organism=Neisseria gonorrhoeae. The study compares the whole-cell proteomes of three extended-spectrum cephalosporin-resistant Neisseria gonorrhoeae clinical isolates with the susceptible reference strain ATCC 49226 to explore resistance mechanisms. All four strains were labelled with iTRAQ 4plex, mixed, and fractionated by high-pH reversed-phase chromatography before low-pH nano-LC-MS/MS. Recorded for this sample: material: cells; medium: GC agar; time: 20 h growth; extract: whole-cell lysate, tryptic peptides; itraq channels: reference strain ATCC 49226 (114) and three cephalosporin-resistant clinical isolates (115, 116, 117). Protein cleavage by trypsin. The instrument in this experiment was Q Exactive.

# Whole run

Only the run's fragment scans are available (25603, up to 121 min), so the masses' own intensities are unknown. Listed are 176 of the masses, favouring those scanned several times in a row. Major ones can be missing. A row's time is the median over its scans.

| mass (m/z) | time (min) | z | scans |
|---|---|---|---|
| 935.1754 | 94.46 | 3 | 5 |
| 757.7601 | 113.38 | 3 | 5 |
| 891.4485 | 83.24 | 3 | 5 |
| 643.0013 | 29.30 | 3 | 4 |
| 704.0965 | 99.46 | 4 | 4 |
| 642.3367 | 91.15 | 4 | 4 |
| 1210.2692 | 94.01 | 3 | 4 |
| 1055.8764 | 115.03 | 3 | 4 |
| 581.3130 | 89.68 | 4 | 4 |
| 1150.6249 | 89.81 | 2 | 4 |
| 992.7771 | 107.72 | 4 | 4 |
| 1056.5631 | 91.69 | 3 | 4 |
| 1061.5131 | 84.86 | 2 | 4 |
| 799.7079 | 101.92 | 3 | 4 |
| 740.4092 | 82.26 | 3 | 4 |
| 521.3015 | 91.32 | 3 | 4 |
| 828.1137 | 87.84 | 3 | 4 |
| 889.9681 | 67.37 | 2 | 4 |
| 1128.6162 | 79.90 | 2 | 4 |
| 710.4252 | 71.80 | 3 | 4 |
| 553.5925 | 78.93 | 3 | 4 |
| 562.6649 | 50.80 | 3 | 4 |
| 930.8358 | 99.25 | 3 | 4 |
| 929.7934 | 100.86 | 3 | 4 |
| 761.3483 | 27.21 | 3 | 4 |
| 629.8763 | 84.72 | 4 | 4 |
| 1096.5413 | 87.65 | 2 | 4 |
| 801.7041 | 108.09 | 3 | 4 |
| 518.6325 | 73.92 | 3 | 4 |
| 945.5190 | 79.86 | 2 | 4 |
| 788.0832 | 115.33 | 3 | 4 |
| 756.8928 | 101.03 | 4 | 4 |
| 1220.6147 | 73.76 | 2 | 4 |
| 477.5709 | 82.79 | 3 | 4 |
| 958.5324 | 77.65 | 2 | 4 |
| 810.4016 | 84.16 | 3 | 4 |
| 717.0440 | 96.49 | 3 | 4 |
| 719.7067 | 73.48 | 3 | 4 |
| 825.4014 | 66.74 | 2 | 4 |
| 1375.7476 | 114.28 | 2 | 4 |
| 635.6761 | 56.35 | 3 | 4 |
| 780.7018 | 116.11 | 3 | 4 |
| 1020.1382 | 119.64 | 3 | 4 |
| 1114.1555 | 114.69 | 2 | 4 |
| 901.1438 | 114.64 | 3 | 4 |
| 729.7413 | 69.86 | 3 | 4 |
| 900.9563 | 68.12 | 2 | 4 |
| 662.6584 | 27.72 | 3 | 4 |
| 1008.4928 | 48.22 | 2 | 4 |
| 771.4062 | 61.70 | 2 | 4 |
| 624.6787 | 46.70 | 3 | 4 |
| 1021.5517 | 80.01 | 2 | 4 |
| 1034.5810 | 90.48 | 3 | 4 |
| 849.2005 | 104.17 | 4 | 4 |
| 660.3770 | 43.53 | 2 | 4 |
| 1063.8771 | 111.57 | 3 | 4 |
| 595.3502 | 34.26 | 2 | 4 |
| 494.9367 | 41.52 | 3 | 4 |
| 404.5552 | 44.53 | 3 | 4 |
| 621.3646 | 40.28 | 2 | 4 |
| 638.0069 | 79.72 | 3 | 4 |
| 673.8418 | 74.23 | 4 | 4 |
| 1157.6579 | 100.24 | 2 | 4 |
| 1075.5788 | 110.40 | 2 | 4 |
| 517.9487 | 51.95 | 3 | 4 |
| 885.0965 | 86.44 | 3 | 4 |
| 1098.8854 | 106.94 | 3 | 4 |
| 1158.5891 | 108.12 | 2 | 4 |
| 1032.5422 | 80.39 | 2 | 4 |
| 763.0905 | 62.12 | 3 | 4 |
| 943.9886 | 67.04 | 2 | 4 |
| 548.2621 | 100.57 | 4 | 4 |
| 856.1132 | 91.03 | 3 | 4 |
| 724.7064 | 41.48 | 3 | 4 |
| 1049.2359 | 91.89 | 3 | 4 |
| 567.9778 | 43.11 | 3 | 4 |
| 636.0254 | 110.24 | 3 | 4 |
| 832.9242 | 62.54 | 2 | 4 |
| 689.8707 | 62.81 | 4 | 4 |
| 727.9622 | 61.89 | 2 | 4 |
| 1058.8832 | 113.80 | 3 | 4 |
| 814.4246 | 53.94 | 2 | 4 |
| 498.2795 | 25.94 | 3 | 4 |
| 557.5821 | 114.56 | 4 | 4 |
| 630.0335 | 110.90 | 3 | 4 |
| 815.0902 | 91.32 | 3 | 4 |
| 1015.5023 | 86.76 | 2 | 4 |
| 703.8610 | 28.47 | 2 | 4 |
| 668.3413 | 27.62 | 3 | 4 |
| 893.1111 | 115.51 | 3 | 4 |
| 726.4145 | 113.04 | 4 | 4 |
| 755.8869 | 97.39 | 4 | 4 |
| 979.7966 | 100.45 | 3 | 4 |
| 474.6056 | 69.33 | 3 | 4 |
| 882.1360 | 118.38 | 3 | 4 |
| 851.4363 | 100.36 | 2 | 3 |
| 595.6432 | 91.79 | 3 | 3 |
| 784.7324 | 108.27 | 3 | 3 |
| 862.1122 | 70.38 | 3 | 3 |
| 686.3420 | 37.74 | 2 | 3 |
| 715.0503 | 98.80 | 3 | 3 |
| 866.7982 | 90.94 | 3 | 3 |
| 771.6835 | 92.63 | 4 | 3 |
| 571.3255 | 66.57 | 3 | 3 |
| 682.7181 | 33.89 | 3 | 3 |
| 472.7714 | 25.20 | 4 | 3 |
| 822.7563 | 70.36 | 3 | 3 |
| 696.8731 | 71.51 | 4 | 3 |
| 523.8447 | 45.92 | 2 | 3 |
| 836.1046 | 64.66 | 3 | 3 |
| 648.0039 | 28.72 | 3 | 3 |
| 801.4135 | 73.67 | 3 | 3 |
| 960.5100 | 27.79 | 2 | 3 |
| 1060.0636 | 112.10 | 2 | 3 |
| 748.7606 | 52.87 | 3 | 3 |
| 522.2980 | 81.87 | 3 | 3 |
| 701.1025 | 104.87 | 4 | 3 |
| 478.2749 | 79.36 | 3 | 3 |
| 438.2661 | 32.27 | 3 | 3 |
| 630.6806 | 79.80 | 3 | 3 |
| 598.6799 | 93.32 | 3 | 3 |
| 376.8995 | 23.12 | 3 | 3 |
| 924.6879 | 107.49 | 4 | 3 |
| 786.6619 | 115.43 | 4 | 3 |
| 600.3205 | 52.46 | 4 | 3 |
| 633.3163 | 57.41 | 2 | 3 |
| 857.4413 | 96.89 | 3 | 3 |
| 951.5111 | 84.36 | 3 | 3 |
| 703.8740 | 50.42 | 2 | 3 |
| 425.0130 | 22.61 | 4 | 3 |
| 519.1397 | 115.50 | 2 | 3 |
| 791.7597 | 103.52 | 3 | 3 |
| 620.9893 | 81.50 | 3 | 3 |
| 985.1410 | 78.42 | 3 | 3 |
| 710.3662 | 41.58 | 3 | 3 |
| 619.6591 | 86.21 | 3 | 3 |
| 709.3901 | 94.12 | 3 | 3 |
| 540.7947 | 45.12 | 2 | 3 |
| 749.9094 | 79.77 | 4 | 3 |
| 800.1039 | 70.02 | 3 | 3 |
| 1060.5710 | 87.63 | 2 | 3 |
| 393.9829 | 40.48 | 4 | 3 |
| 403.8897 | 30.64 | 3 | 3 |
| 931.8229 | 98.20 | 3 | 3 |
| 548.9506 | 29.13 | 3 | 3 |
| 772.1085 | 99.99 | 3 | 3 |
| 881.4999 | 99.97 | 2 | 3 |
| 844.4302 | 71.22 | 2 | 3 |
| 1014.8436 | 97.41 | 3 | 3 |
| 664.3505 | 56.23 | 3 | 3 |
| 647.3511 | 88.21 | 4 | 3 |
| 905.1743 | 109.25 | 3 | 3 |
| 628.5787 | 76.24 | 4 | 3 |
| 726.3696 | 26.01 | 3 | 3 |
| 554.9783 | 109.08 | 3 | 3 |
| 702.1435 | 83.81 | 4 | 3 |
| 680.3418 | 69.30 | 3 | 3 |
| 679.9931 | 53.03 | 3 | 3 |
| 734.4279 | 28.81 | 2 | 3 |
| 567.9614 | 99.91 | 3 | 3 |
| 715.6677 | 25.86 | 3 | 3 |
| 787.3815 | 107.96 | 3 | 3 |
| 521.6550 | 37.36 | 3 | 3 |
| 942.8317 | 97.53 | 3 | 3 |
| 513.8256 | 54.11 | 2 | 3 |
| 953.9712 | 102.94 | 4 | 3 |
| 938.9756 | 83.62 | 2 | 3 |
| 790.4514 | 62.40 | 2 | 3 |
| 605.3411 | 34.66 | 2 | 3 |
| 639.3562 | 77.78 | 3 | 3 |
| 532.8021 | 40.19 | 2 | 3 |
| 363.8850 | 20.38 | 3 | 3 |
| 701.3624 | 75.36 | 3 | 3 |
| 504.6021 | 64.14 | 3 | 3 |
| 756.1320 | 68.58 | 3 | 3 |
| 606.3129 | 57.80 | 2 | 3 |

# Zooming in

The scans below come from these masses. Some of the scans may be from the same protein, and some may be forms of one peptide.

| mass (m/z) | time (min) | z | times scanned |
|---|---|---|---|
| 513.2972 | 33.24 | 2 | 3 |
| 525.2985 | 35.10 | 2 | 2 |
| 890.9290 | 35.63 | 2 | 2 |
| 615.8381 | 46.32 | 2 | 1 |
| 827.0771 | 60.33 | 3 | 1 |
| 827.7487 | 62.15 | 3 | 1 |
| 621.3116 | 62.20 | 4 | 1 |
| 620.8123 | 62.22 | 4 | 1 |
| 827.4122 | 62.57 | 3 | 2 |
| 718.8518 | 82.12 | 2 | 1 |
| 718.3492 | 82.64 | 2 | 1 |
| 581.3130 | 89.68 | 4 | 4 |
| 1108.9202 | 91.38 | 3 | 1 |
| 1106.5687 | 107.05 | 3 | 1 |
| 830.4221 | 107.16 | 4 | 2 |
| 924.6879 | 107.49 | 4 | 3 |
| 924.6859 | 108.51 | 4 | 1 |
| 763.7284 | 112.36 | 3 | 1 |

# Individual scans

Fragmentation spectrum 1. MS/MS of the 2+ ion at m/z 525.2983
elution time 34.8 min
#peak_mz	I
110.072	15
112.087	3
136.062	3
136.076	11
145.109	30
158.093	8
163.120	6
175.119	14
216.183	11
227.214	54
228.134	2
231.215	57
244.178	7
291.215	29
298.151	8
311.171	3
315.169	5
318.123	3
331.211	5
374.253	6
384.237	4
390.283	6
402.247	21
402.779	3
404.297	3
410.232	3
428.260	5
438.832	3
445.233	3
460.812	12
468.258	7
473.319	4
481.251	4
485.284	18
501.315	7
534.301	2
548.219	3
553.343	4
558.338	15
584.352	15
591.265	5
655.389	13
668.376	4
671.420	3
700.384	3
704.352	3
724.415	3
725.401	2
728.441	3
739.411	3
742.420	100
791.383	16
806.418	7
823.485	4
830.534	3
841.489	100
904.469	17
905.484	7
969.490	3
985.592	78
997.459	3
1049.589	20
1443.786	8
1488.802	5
Assignments: 112.087 -> imm. R-NH3; 145.109 -> cleaved tag; 158.093 -> y1-NH3; 175.119 -> y1; 216.183 -> a1; 244.178 -> b1; 331.211 -> b2; 374.253 -> a3; 384.237 -> b3-H2O; 402.247 -> b3; 428.260 -> y4-CH4SO; 473.319 -> a4; 485.284 -> y5-CH4SO; 501.315 -> b4; 558.338 -> b5; 584.352 -> y6-CH4SO; 655.389 -> y7-CH4SO; 671.420 -> b6; 728.441 -> b7; 742.420 -> y8-CH4SO; 806.418 -> y8; 1049.589 -> parent
Interpretation: [+144.1021]-VSAVGLGM[+15.9949]R (0.90)

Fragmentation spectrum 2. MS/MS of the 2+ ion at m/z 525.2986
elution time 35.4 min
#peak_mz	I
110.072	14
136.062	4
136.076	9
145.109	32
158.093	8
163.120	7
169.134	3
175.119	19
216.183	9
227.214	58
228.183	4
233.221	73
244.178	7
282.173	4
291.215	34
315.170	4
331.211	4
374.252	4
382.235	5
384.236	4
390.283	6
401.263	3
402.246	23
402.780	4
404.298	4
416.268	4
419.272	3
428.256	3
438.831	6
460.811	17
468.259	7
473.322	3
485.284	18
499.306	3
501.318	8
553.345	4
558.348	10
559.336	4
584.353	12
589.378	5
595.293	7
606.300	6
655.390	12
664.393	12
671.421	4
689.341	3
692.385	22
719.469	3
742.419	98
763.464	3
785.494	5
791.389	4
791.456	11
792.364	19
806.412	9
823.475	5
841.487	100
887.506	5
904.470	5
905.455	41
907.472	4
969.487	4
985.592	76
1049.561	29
Same precursor as scan 1. Shared peaks include scan 1's b1, b2, b3, b4, b6, y1 and y8.
Assignments: 145.109 -> cleaved tag; 158.093 -> y1-NH3; 175.119 -> y1; 216.183 -> a1; 244.178 -> b1; 331.211 -> b2; 374.252 -> a3; 384.236 -> b3-H2O; 402.246 -> b3; 473.322 -> a4; 485.284 -> y5-CH4SO; 501.318 -> b4; 584.353 -> y6-CH4SO; 655.390 -> y7-CH4SO; 671.421 -> b6; 742.419 -> y8-CH4SO; 806.412 -> y8
Interpretation: [+144.1021]-VSAVGLGM[+15.9949]R (0.90)

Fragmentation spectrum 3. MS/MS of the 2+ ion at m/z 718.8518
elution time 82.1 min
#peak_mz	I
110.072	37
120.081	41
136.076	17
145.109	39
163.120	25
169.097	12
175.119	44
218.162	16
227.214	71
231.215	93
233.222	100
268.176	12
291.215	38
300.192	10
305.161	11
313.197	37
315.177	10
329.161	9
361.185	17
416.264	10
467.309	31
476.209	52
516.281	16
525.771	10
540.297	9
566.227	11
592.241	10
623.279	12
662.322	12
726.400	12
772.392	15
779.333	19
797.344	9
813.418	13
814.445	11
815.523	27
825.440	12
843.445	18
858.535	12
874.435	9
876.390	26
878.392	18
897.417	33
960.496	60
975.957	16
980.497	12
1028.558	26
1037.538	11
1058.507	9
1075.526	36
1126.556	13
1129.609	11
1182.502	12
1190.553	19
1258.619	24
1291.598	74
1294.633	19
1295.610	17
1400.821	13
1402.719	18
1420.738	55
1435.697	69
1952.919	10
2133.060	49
Assignments: 120.081 -> imm. F; 145.109 -> cleaved tag; 175.119 -> y1; 218.162 -> a1; 305.161 -> y2-NH3; 361.185 -> b2; 476.209 -> b3; 540.297 -> y4; 623.279 -> b4; 726.400 -> y6; 779.333 -> b6-H2O; 797.344 -> b6; 813.418 -> y7; 878.392 -> b7-H2O; 960.496 -> y8; 1058.507 -> y9-NH3; 1075.526 -> y9; 1190.553 -> y10; 1435.697 -> parent
Interpretation: [+144.1021]-TDDFSSVFAFR selected as M+1 (0.99)

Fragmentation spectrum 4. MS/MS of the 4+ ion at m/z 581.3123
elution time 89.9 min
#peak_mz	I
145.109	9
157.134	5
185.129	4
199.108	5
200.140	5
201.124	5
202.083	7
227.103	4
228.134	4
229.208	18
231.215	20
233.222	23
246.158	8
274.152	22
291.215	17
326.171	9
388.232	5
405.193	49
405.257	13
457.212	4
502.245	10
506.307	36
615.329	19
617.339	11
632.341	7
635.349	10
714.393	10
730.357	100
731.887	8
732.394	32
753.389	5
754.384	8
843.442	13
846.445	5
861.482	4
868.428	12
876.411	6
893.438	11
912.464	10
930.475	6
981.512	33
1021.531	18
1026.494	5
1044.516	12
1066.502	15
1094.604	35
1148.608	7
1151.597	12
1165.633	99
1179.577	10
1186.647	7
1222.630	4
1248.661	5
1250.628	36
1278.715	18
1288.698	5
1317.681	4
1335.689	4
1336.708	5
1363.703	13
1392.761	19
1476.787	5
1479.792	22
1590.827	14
Assignments: nothing assigned
Interpretation: none found

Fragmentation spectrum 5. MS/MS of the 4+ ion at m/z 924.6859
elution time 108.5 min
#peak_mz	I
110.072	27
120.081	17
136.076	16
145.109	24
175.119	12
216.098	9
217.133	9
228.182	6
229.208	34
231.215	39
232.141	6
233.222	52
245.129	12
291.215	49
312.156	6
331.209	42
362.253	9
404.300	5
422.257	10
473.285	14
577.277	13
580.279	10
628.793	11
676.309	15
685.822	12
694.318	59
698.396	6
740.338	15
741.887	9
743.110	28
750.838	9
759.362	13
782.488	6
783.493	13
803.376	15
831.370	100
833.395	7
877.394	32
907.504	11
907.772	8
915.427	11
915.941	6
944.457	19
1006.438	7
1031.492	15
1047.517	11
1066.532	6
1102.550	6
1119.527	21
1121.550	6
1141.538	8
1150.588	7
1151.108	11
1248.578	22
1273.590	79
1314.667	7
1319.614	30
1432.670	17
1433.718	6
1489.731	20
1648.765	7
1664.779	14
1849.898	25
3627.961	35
Assignments: 110.072 -> imm. H; 120.081 -> imm. F; 136.076 -> imm. Y; 145.109 -> cleaved tag; 175.119 -> y1; 216.098 -> int(SQ); 217.133 -> int(PF-CO); 245.129 -> int(PF); 331.209 -> y3; 577.277 -> y5; 580.279 -> b9^2; 628.793 -> b10-NH3^2; 676.309 -> b5-H2O; 685.822 -> b11^2; 694.318 -> b5; 740.338 -> y6; 750.838 -> b12-NH3^2; 759.362 -> b12^2; 803.376 -> a6; 831.370 -> b6; 877.394 -> y7; 944.457 -> b7; 1006.438 -> y8; 1031.492 -> b8; 1119.527 -> y9; 1141.538 -> b29^3; 1248.578 -> y10; 1273.590 -> b10; 1319.614 -> y11; 1432.670 -> y12; 1664.779 -> b13
Interpretation: [+144.1021]-FEGSEHISQNPFFAANQSQIAELEHYMDGVR (0.99)

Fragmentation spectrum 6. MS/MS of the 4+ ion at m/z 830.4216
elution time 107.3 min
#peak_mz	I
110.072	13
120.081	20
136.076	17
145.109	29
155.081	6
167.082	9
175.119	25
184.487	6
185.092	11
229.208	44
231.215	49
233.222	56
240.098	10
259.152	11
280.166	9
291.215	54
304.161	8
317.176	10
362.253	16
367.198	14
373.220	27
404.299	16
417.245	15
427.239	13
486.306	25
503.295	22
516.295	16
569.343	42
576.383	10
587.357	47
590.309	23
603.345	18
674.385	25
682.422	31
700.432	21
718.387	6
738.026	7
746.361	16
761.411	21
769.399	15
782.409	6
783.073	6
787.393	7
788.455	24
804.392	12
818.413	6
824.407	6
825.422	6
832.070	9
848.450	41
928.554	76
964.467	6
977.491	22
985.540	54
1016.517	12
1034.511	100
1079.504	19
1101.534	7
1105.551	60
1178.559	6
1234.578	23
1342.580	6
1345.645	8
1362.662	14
Assignments: 145.109 -> cleaved tag; 167.082 -> int(PS-H2O); 175.119 -> y1; 185.092 -> int(PS); 304.161 -> y2; 373.220 -> b2; 417.245 -> y3; 486.306 -> b3; 569.343 -> b4-H2O; 587.357 -> b4; 603.345 -> y5; 674.385 -> y6; 682.422 -> b5-H2O; 700.432 -> b5; 746.361 -> y14^2; 761.411 -> y7; 848.450 -> y8; 928.554 -> b7; 977.491 -> y9; 1016.517 -> y10-H2O; 1034.511 -> y10; 1105.551 -> y11; 1234.578 -> y12; 1345.645 -> y13-NH3; 1362.662 -> y13
Interpretation: [+144.1021]-IDLTIEVPSLSAAELMQ[+0.9840]QEAGESSASVLER (0.50); [+144.1021]-IDLTIEVPSLSAAELMQQEAGESSASVLER selected as M+1 (0.30); [+144.1021]-IDLTIEVPSLSAAELMQQ[+0.9840]EAGESSASVLER (0.10)

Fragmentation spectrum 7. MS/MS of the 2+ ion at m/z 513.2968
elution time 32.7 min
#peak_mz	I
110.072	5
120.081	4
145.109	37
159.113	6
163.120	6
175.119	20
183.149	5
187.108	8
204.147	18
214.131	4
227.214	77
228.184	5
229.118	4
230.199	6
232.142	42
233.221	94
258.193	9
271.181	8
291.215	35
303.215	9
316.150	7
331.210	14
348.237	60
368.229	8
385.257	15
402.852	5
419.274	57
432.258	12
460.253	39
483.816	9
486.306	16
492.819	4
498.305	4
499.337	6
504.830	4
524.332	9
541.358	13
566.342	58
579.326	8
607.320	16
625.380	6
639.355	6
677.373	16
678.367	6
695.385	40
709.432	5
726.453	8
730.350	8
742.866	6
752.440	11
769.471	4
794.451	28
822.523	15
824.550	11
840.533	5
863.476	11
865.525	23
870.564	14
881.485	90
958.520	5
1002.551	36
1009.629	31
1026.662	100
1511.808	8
Assignments: 120.081 -> imm. F; 145.109 -> cleaved tag; 204.147 -> a1; 232.142 -> b1; 291.215 -> y1; 303.215 -> a2; 331.210 -> b2; 348.237 -> y2; 419.274 -> y3; 432.258 -> a3; 460.253 -> b3; 566.342 -> y4; 579.326 -> a4; 607.320 -> b4; 677.373 -> y5-H2O; 695.385 -> y5; 794.451 -> y6
Interpretation: [+144.1021]-SVEFAGK[+144.1021] (0.99)

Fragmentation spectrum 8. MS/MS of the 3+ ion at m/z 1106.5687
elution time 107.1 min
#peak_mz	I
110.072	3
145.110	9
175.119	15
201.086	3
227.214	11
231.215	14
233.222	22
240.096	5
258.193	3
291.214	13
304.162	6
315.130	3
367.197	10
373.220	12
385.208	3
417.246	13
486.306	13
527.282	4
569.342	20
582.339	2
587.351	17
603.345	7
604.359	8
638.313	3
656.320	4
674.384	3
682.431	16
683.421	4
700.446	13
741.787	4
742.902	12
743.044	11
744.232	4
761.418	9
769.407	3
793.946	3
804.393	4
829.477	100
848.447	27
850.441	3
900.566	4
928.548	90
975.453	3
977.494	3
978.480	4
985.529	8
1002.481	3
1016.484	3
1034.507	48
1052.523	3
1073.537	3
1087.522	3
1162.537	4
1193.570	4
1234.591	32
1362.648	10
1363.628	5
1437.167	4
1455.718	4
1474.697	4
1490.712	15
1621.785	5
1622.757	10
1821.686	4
Assignments: 145.110 -> cleaved tag; 175.119 -> y1; 201.086 -> int(AE); 258.193 -> b1; 304.162 -> y2; 373.220 -> b2; 385.208 -> int(PSLS); 417.246 -> y3; 486.306 -> b3; 527.282 -> int(PSLSAA); 569.342 -> b4-H2O; 587.351 -> b4; 603.345 -> y5; 674.384 -> y6; 682.431 -> b5-H2O; 761.418 -> y7; 829.477 -> b6; 848.447 -> y8; 928.548 -> b7; 977.494 -> y9; 1034.507 -> y10; 1234.591 -> y12; 1362.648 -> y13; 1490.712 -> y14
Interpretation: [+144.1021]-IDLTIEVPSLSAAELMQQEAGESSASVLER (0.99)

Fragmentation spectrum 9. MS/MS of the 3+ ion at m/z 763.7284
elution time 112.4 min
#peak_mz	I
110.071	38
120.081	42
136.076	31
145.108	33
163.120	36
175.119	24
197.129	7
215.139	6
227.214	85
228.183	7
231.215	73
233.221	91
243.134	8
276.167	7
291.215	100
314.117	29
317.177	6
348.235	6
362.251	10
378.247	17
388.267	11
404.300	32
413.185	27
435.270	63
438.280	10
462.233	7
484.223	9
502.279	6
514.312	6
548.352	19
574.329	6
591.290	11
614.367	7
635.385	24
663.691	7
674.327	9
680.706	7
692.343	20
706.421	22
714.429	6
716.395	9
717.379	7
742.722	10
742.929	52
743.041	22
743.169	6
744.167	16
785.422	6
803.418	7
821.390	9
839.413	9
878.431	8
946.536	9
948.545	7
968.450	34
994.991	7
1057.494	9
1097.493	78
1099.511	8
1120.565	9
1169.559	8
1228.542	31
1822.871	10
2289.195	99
Assignments: 120.081 -> imm. F; 145.108 -> cleaved tag; 291.215 -> y1; 378.247 -> y2; 435.270 -> y3; 548.352 -> y4; 591.290 -> b4; 635.385 -> y5; 674.327 -> b5-H2O; 692.343 -> b5; 706.421 -> y6; 717.379 -> y12-NH3^2; 821.390 -> b6-H2O; 839.413 -> b6; 948.545 -> y8; 968.450 -> b7; 1097.493 -> b8; 1228.542 -> b9
Interpretation: [+144.1021]-MDTVTFEEMIELASLGSK[+144.1021] (0.99)

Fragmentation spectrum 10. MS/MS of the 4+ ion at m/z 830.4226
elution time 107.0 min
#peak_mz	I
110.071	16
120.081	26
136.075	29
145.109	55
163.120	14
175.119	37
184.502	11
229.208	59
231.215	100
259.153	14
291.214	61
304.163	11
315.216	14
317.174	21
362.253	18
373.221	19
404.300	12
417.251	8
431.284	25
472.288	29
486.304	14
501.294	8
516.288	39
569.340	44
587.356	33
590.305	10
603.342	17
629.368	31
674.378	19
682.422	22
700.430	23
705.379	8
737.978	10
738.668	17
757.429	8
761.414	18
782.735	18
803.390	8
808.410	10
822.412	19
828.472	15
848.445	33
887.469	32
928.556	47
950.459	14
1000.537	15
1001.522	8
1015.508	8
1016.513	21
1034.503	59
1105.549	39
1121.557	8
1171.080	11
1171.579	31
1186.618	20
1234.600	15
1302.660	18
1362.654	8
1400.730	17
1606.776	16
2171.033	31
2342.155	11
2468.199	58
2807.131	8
Relative to scan 8, the neutral mass is about 0.98 Da heavier. The peaks in common include scan 8's y3, y5, y6, y7, y8, y10, y12 and y13.
Assignments: 145.109 -> cleaved tag; 175.119 -> y1; 304.163 -> y2; 373.221 -> b2; 417.251 -> y3; 486.304 -> b3; 569.340 -> b4-H2O; 587.356 -> b4; 603.342 -> y5; 674.378 -> y6; 682.422 -> b5-H2O; 700.430 -> b5; 761.414 -> y7; 848.445 -> y8; 928.556 -> b7; 1016.513 -> y10-H2O; 1034.503 -> y10; 1105.549 -> y11; 1234.600 -> y12; 1362.654 -> y13; 2342.155 -> b21
Interpretation: [+144.1021]-IDLTIEVPSLSAAELMQ[+0.9840]QEAGESSASVLER (0.55); [+144.1021]-IDLTIEVPSLSAAELMQQEAGESSASVLER selected as M+1 (0.30)

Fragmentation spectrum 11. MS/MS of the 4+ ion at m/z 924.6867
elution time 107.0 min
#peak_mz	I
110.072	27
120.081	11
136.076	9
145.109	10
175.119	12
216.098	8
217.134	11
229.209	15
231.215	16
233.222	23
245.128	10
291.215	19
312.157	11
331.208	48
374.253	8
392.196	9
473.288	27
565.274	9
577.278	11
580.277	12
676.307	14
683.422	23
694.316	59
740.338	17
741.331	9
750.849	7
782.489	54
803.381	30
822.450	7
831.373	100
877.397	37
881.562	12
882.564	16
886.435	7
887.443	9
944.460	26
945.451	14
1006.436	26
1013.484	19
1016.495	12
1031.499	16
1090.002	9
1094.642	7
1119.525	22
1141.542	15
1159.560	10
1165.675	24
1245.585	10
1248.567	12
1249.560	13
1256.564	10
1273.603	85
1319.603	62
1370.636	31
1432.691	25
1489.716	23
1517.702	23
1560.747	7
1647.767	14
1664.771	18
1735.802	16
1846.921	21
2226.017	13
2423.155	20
The same precursor as scan 5, but 2 min earlier. The peaks in common include scan 5's y5, y6, y7, y8, y9, y10, y11 and y12.
Assignments: 110.072 -> imm. H; 120.081 -> imm. F; 136.076 -> imm. Y; 145.109 -> cleaved tag; 175.119 -> y1; 216.098 -> int(SQ); 217.134 -> int(PF-CO); 245.128 -> int(PF); 331.208 -> y3; 392.196 -> int(PFF); 565.274 -> b4; 577.278 -> y5; 580.277 -> b9^2; 676.307 -> b5-H2O; 694.316 -> b5; 740.338 -> y6; 750.849 -> b12-NH3^2; 803.381 -> a6; 831.373 -> b6; 877.397 -> y7; 944.460 -> b7; 945.451 -> y16^2; 1006.436 -> y8; 1013.484 -> b8-H2O; 1016.495 -> y18^2; 1031.499 -> b8; 1090.002 -> y19^2; 1119.525 -> y9; 1141.542 -> b29^3; 1159.560 -> b9; 1248.567 -> y10; 1249.560 -> y10 iso1; 1256.564 -> b10-NH3; 1273.603 -> b10; 1319.603 -> y11; 1370.636 -> b11; 1432.691 -> y12; 1489.716 -> a12; 1517.702 -> b12; 1560.747 -> y13; 1647.767 -> y14; 1664.771 -> b13; 1735.802 -> b14; 2423.155 -> y21
Interpretation: [+144.1021]-FEGSEHISQNPFFAANQSQIAELEHYMDGVR (0.99)

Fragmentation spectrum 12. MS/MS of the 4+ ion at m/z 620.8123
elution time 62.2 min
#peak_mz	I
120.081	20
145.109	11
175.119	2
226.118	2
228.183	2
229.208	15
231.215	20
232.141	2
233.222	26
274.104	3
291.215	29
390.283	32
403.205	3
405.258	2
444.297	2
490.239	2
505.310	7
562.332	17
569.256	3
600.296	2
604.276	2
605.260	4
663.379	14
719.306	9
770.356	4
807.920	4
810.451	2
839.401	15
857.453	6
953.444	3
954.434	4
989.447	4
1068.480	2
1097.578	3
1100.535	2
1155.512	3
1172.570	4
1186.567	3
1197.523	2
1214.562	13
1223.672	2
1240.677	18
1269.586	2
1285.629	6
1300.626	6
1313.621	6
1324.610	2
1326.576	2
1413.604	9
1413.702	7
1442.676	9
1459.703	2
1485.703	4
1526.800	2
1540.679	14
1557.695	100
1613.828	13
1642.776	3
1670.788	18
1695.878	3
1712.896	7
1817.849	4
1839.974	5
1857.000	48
Assignments: 120.081 -> imm. F; 145.109 -> cleaved tag; 226.118 -> int(PQ); 232.141 -> b1; 274.104 -> int(TGD); 291.215 -> y1; 390.283 -> y2; 403.205 -> b3; 490.239 -> b4; 505.310 -> y3; 562.332 -> y4; 569.256 -> int(PQVED); 605.260 -> b5; 663.379 -> y5; 719.306 -> b6; 770.356 -> b13-H2O^2; 810.451 -> y6; 989.447 -> b8; 1186.567 -> a10; 1197.523 -> b10-NH3; 1214.562 -> b10; 1285.629 -> a11; 1313.621 -> b11; 1442.676 -> b12; 1540.679 -> b13-NH3; 1557.695 -> b13; 1670.788 -> b14; 1817.849 -> b15
Interpretation: [+144.1021]-SGNSN[+0.9840]NNRPQVEDLFTGDVK[+144.1021] (0.60); [+144.1021]-SGNSNN[+0.9840]NRPQVEDLFTGDVK[+144.1021] (0.40)

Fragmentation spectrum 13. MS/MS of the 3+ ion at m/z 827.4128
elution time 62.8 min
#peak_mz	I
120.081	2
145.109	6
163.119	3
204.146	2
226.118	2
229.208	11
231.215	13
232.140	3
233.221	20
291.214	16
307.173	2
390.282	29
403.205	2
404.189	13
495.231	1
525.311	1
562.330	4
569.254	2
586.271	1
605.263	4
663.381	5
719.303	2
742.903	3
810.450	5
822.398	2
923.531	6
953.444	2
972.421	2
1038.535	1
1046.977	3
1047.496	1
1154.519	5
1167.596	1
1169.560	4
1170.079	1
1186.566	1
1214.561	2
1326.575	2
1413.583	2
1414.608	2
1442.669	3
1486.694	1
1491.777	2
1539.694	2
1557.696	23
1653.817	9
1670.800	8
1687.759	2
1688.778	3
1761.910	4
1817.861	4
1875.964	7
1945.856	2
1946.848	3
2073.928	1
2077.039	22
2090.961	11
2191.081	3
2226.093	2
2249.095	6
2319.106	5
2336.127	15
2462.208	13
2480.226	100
Assignments: 120.081 -> imm. F; 145.109 -> cleaved tag; 204.146 -> a1; 226.118 -> int(PQ); 232.140 -> b1; 291.214 -> y1; 390.282 -> y2; 404.189 -> b3; 495.231 -> b8^2; 562.330 -> y4; 569.254 -> int(PQVED); 605.263 -> b5; 663.381 -> y5; 719.303 -> b6; 810.450 -> y6; 923.531 -> y7; 972.421 -> b8-NH3; 1167.596 -> y9; 1186.566 -> a10; 1214.561 -> b10; 1442.669 -> b12; 1491.777 -> y12; 1539.694 -> b13-H2O; 1557.696 -> b13; 1761.910 -> y14; 1817.861 -> b15; 1875.964 -> y15; 2073.928 -> b18-NH3; 2077.039 -> y17; 2090.961 -> b18; 2249.095 -> y19; 2480.226 -> parent
Interpretation: [+144.1021]-SGN[+0.9840]SNNNRPQVEDLFTGDVK[+144.1021] (0.65); [+144.1021]-SGNSN[+0.9840]NNRPQVEDLFTGDVK[+144.1021] (0.25)

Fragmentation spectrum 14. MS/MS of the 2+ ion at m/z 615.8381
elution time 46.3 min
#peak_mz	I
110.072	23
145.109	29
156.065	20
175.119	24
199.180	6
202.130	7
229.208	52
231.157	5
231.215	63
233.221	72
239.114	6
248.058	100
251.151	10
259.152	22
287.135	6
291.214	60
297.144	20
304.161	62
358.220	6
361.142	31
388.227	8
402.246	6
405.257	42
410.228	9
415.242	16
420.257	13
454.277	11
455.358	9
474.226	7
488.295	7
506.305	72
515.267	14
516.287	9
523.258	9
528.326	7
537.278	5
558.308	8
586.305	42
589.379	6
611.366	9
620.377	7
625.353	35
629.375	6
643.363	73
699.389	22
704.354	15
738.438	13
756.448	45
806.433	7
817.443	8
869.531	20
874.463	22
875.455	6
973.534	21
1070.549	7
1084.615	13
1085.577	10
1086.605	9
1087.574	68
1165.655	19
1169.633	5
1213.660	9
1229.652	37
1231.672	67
Assignments: nothing assigned
Interpretation: not identified
Some peaks fit a peptide that may have been co-isolated: [+144.1021]-NVGITLADER (2+, m/z 616.34): 175.119 -> y1; 304.161 -> y2; 358.220 -> b2; 415.242 -> b3; 528.326 -> b4; 629.375 -> b5; 704.354 -> y6; 817.443 -> y7; 874.463 -> y8; 973.534 -> y9

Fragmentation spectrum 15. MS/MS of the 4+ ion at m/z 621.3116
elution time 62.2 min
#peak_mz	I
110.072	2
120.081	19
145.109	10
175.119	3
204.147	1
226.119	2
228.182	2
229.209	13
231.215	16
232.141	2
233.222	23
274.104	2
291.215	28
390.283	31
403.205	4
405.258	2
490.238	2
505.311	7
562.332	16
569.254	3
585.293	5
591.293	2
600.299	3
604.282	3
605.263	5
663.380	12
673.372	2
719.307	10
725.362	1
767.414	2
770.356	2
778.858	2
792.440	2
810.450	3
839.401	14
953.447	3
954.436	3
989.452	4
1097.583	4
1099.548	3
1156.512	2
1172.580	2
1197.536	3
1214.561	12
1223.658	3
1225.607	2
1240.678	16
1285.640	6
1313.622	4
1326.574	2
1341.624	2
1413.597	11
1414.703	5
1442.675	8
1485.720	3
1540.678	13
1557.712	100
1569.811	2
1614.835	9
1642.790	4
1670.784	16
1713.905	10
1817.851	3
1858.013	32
Assignments: 120.081 -> imm. F; 145.109 -> cleaved tag; 204.147 -> a1; 226.119 -> int(PQ); 232.141 -> b1; 274.104 -> int(TGD); 291.215 -> y1; 390.283 -> y2; 403.205 -> b3; 490.238 -> b4; 505.311 -> y3; 562.332 -> y4; 569.254 -> int(PQVED); 605.263 -> b5; 663.380 -> y5; 719.307 -> b6; 770.356 -> b13-H2O^2; 792.440 -> y6-H2O; 810.450 -> y6; 989.452 -> b8; 1197.536 -> b10-NH3; 1214.561 -> b10; 1285.640 -> a11; 1313.622 -> b11; 1442.675 -> b12; 1540.678 -> b13-NH3; 1557.712 -> b13; 1642.790 -> a14; 1670.784 -> b14; 1817.851 -> b15
Interpretation: [+144.1021]-SGNSN[+0.9840]NNRPQVEDLFTGDVK[+144.1021] selected as M+2 (0.45); [+144.1021]-SGNSNN[+0.9840]NRPQVEDLFTGDVK[+144.1021] selected as M+2 (0.40)

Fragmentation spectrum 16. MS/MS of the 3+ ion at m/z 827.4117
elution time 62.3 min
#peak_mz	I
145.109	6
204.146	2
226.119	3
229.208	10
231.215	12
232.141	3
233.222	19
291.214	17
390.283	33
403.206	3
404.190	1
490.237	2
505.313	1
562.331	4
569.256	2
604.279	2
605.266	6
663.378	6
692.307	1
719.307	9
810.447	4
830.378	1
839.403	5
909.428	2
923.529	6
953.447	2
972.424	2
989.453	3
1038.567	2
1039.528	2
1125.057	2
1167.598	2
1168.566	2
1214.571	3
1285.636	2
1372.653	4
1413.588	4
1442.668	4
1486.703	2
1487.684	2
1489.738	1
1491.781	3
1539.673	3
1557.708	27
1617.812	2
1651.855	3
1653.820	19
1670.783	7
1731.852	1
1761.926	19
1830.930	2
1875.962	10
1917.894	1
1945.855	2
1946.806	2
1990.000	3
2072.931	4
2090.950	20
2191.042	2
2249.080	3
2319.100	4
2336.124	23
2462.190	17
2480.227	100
Assignments: 145.109 -> cleaved tag; 204.146 -> a1; 226.119 -> int(PQ); 232.141 -> b1; 291.214 -> y1; 390.283 -> y2; 403.206 -> b3; 490.237 -> b4; 505.313 -> y3; 562.331 -> y4; 569.256 -> int(PQVED); 605.266 -> b5; 663.378 -> y5; 719.307 -> b6; 810.447 -> y6; 909.428 -> b15^2; 923.529 -> y7; 972.424 -> b8-NH3; 989.453 -> b8; 1038.567 -> y8; 1039.528 -> y17^2; 1125.057 -> y19^2; 1167.598 -> y9; 1214.571 -> b10; 1442.668 -> b12; 1491.781 -> y12; 1539.673 -> b13-H2O; 1557.708 -> b13; 1670.783 -> b14; 1761.926 -> y14; 1875.962 -> y15; 2072.931 -> b18-H2O; 2090.950 -> b18; 2249.080 -> y19; 2480.227 -> parent
Interpretation: [+144.1021]-SGNSN[+0.9840]NNRPQVEDLFTGDVK[+144.1021] (0.65); [+144.1021]-SGNSNN[+0.9840]NRPQVEDLFTGDVK[+144.1021] (0.35)

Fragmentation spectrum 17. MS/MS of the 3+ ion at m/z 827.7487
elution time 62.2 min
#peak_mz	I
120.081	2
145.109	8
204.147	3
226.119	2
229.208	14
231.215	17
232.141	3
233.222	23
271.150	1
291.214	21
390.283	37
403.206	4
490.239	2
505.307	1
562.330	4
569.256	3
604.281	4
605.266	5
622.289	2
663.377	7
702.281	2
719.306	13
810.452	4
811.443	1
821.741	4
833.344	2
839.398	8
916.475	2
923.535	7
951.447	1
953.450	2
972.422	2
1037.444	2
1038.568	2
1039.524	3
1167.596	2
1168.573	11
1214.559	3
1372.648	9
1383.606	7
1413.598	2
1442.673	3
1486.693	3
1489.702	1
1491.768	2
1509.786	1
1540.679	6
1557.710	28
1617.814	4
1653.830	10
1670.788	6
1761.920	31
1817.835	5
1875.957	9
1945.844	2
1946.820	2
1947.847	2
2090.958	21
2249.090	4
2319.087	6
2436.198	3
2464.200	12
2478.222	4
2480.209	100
Assignments: 120.081 -> imm. F; 145.109 -> cleaved tag; 204.147 -> a1; 226.119 -> int(PQ); 232.141 -> b1; 271.150 -> b2-H2O; 291.214 -> y1; 390.283 -> y2; 403.206 -> b3; 490.239 -> b4; 505.307 -> y3; 562.330 -> y4; 569.256 -> int(PQVED); 604.281 -> b5; 663.377 -> y5; 702.281 -> b6-NH3; 719.306 -> b6; 810.452 -> y6; 821.741 -> parent-NH3^3; 833.344 -> b7; 923.535 -> y7; 951.447 -> b16-NH3^2; 972.422 -> b8-NH3; 1038.568 -> y8; 1039.524 -> y17^2; 1167.596 -> y9; 1214.559 -> b10; 1442.673 -> b12; 1491.768 -> y12; 1540.679 -> b13-NH3; 1557.710 -> b13; 1670.788 -> b14; 1761.920 -> y14; 1817.835 -> b15; 2090.958 -> b18; 2249.090 -> y19; 2480.209 -> parent
Interpretation: [+144.1021]-SGNSNN[+0.9840]NRPQVEDLFTGDVK[+144.1021] selected as M+1 (0.65); [+144.1021]-SGNSN[+0.9840]NNRPQVEDLFTGDVK[+144.1021] selected as M+1 (0.25)

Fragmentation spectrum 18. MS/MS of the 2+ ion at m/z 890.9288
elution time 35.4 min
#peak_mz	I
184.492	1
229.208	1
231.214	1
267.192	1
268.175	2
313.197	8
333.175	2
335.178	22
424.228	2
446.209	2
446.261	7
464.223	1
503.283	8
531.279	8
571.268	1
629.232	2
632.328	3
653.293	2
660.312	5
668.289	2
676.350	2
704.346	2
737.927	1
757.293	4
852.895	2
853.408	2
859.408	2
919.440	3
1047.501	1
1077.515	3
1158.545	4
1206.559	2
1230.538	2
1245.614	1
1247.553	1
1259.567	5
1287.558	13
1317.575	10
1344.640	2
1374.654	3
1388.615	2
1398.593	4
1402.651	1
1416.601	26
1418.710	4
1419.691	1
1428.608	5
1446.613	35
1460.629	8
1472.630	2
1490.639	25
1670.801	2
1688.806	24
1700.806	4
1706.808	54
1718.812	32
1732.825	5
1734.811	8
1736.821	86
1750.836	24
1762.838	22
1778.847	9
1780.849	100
Assignments: nothing assigned
Interpretation: no confident match

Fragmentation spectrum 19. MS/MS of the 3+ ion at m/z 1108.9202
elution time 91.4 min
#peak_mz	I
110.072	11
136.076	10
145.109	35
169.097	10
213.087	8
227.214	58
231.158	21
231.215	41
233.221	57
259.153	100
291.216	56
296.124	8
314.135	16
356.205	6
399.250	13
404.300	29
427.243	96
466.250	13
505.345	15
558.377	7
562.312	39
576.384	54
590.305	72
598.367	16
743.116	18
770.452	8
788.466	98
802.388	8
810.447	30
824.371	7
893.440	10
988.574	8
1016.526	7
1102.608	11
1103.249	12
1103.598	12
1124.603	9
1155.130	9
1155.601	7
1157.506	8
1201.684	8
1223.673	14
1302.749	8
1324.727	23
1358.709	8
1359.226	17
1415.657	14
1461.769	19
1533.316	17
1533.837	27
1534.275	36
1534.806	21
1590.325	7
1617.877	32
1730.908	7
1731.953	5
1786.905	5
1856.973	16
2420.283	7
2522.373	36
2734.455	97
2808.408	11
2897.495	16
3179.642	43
Assignments: 110.072 -> imm. H; 136.076 -> imm. Y; 145.109 -> cleaved tag; 169.097 -> int(PA); 213.087 -> int(PD); 231.158 -> a1; 259.153 -> b1; 291.216 -> y1; 296.124 -> int(PDT-H2O); 314.135 -> int(PDT); 356.205 -> b2; 399.250 -> a3; 404.300 -> y2; 427.243 -> b3; 505.345 -> y3; 558.377 -> y4-H2O; 562.312 -> a4; 576.384 -> y4; 590.305 -> b4; 770.452 -> y6-H2O; 788.466 -> y6; 802.388 -> b6; 988.574 -> y8; 1016.526 -> b8; 1103.249 -> parent-NH3^3; 1155.130 -> y20^2; 1359.226 -> y24-H2O^2; 1533.837 -> y27^2; 1731.953 -> y15; 2420.283 -> b21-H2O
Interpretation: [+144.1021]-NPAYPDTLYVDSLIGVHTVHTVPDATLK[+144.1021] (0.40)

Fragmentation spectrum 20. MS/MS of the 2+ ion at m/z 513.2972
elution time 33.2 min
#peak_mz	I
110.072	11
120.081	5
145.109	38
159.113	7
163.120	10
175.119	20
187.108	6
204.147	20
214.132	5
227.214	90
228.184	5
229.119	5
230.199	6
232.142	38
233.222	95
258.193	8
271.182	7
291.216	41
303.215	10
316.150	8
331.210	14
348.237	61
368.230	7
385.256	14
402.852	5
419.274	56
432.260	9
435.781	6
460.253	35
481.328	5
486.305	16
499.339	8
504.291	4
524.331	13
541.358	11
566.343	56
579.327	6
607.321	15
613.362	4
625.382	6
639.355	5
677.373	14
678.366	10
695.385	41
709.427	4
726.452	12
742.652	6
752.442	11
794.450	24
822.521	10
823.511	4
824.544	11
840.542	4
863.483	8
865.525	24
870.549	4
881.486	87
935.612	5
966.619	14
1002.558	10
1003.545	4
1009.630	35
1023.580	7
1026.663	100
The same precursor as scan 7. Shared peaks include scan 7's b3, b4, y1, y2, y3, y4, y5 and y6.
Assignments: 120.081 -> imm. F; 145.109 -> cleaved tag; 204.147 -> a1; 232.142 -> b1; 291.216 -> y1; 303.215 -> a2; 331.210 -> b2; 348.237 -> y2; 419.274 -> y3; 432.260 -> a3; 460.253 -> b3; 504.291 -> parent-H2O^2; 566.343 -> y4; 579.327 -> a4; 607.321 -> b4; 677.373 -> y5-H2O; 695.385 -> y5; 794.450 -> y6
Interpretation: [+144.1021]-SVEFAGK[+144.1021] (0.99)

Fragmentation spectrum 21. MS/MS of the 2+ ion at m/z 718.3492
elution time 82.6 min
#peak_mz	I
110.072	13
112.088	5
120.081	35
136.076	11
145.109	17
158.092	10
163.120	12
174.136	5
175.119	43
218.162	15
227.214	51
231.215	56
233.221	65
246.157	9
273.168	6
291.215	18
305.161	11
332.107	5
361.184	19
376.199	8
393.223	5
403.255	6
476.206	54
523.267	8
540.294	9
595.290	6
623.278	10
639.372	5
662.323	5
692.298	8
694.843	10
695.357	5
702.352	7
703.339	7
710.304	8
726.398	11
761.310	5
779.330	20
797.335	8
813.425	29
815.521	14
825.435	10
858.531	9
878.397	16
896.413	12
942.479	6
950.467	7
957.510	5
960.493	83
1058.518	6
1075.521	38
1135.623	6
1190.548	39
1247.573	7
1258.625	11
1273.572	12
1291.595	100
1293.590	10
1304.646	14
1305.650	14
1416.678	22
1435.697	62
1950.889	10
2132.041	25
Assignments: 112.088 -> imm. R-NH3; 120.081 -> imm. F; 145.109 -> cleaved tag; 158.092 -> y1-NH3; 175.119 -> y1; 218.162 -> a1; 246.157 -> b1; 305.161 -> y2-NH3; 361.184 -> b2; 376.199 -> y3-NH3; 393.223 -> y3; 476.206 -> b3; 523.267 -> y4-NH3; 540.294 -> y4; 623.278 -> b4; 692.298 -> b5-H2O; 726.398 -> y6; 779.330 -> b6-H2O; 797.335 -> b6; 813.425 -> y7; 878.397 -> b7-H2O; 896.413 -> b7; 942.479 -> y8-H2O; 960.493 -> y8; 1075.521 -> y9; 1190.548 -> y10; 1435.697 -> parent
Interpretation: [+144.1021]-TDDFSSVFAFR (0.99)

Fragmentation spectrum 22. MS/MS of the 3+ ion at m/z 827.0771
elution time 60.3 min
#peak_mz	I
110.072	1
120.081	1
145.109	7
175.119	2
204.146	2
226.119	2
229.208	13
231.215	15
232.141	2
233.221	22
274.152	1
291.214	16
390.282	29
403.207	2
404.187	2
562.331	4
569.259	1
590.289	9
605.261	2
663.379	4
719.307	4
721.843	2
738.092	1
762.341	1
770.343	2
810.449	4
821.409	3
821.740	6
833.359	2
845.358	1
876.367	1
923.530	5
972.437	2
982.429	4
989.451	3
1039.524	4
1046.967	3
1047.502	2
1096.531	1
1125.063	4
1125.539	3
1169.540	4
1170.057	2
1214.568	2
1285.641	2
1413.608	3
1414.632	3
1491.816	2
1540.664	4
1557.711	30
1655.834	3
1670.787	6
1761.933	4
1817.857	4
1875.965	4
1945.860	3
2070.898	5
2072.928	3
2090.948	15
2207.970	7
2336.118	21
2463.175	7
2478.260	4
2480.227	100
Assignments: 120.081 -> imm. F; 145.109 -> cleaved tag; 204.146 -> a1; 232.141 -> b1; 291.214 -> y1; 390.282 -> y2; 403.207 -> b3; 562.331 -> y4; 663.379 -> y5; 770.343 -> b13-NH3^2; 810.449 -> y6; 821.409 -> parent-NH3^3; 821.740 -> parent-NH3^3 iso1; 923.530 -> y7; 1761.933 -> y14; 1875.965 -> y15; 2072.928 -> b18-NH3
Interpretation: [+144.1021]-SGNSNNNRPQVEDLFTGDVK[+144.1021] (0.90)

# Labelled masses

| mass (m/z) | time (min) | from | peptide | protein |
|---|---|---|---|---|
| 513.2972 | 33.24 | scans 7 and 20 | [+144.1021]-SVEFAGK[+144.1021] | lysC |
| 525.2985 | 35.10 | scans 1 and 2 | [+144.1021]-VSAVGLGM[+15.9949]R | lysC |
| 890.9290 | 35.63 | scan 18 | unassigned | - |
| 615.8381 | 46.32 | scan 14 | unassigned | - |
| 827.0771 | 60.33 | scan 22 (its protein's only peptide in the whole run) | [+144.1021]-SGNSNNNRPQVEDLFTGDVK[+144.1021] | P-type conjugative transfer protein TrbL (A0AB74ERY2) (rests on one peptide) |
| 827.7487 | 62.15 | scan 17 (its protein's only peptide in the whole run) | [+144.1021]-SGNSNN[+0.9840]NRPQVEDLFTGDVK[+144.1021] selected as M+1 (uncertain) | P-type conjugative transfer protein TrbL (A0AB74ERY2) (rests on one peptide) |
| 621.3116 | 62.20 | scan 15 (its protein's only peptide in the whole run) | [+144.1021]-SGNSN[+0.9840]NNRPQVEDLFTGDVK[+144.1021] selected as M+2 (uncertain) | P-type conjugative transfer protein TrbL (A0AB74ERY2) (rests on one peptide) |
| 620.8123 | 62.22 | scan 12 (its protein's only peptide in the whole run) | [+144.1021]-SGNSN[+0.9840]NNRPQVEDLFTGDVK[+144.1021] (site uncertain) | P-type conjugative transfer protein TrbL (A0AB74ERY2) (rests on one peptide) |
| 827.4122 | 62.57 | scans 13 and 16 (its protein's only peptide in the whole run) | [+144.1021]-SGN[+0.9840]SNNNRPQVEDLFTGDVK[+144.1021] (site uncertain) | P-type conjugative transfer protein TrbL (A0AB74ERY2) (rests on one peptide) |
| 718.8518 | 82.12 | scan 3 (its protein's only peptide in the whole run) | [+144.1021]-TDDFSSVFAFR selected as M+1 | rnpA (rests on one peptide) |
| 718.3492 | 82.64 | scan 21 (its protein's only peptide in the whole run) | [+144.1021]-TDDFSSVFAFR | rnpA (rests on one peptide) |
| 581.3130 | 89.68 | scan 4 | unassigned | - |
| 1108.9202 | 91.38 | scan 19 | [+144.1021]-NPAYPDTLYVDSLIGVHTVHTVPDATLK[+144.1021] (only a guess) | - |
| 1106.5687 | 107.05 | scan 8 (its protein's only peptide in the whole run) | [+144.1021]-IDLTIEVPSLSAAELMQQEAGESSASVLER | comM (rests on one peptide) |
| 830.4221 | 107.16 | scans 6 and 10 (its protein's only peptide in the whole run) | [+144.1021]-IDLTIEVPSLSAAELMQ[+0.9840]QEAGESSASVLER (uncertain) | comM (rests on one peptide) |
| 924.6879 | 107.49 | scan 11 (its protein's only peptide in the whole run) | [+144.1021]-FEGSEHISQNPFFAANQSQIAELEHYMDGVR | aroC (rests on one peptide) |
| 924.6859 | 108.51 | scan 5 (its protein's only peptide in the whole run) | [+144.1021]-FEGSEHISQNPFFAANQSQIAELEHYMDGVR | aroC (rests on one peptide) |
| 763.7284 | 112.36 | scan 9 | [+144.1021]-MDTVTFEEMIELASLGSK[+144.1021] | lysC |

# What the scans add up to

- Scans 1, 2, 7, 9 and 20: 3 peptides of Aspartokinase (lysC, A0A1D3I4T0). These scans cover residues 192-209, 215-221 and 344-352 of its 405 residues.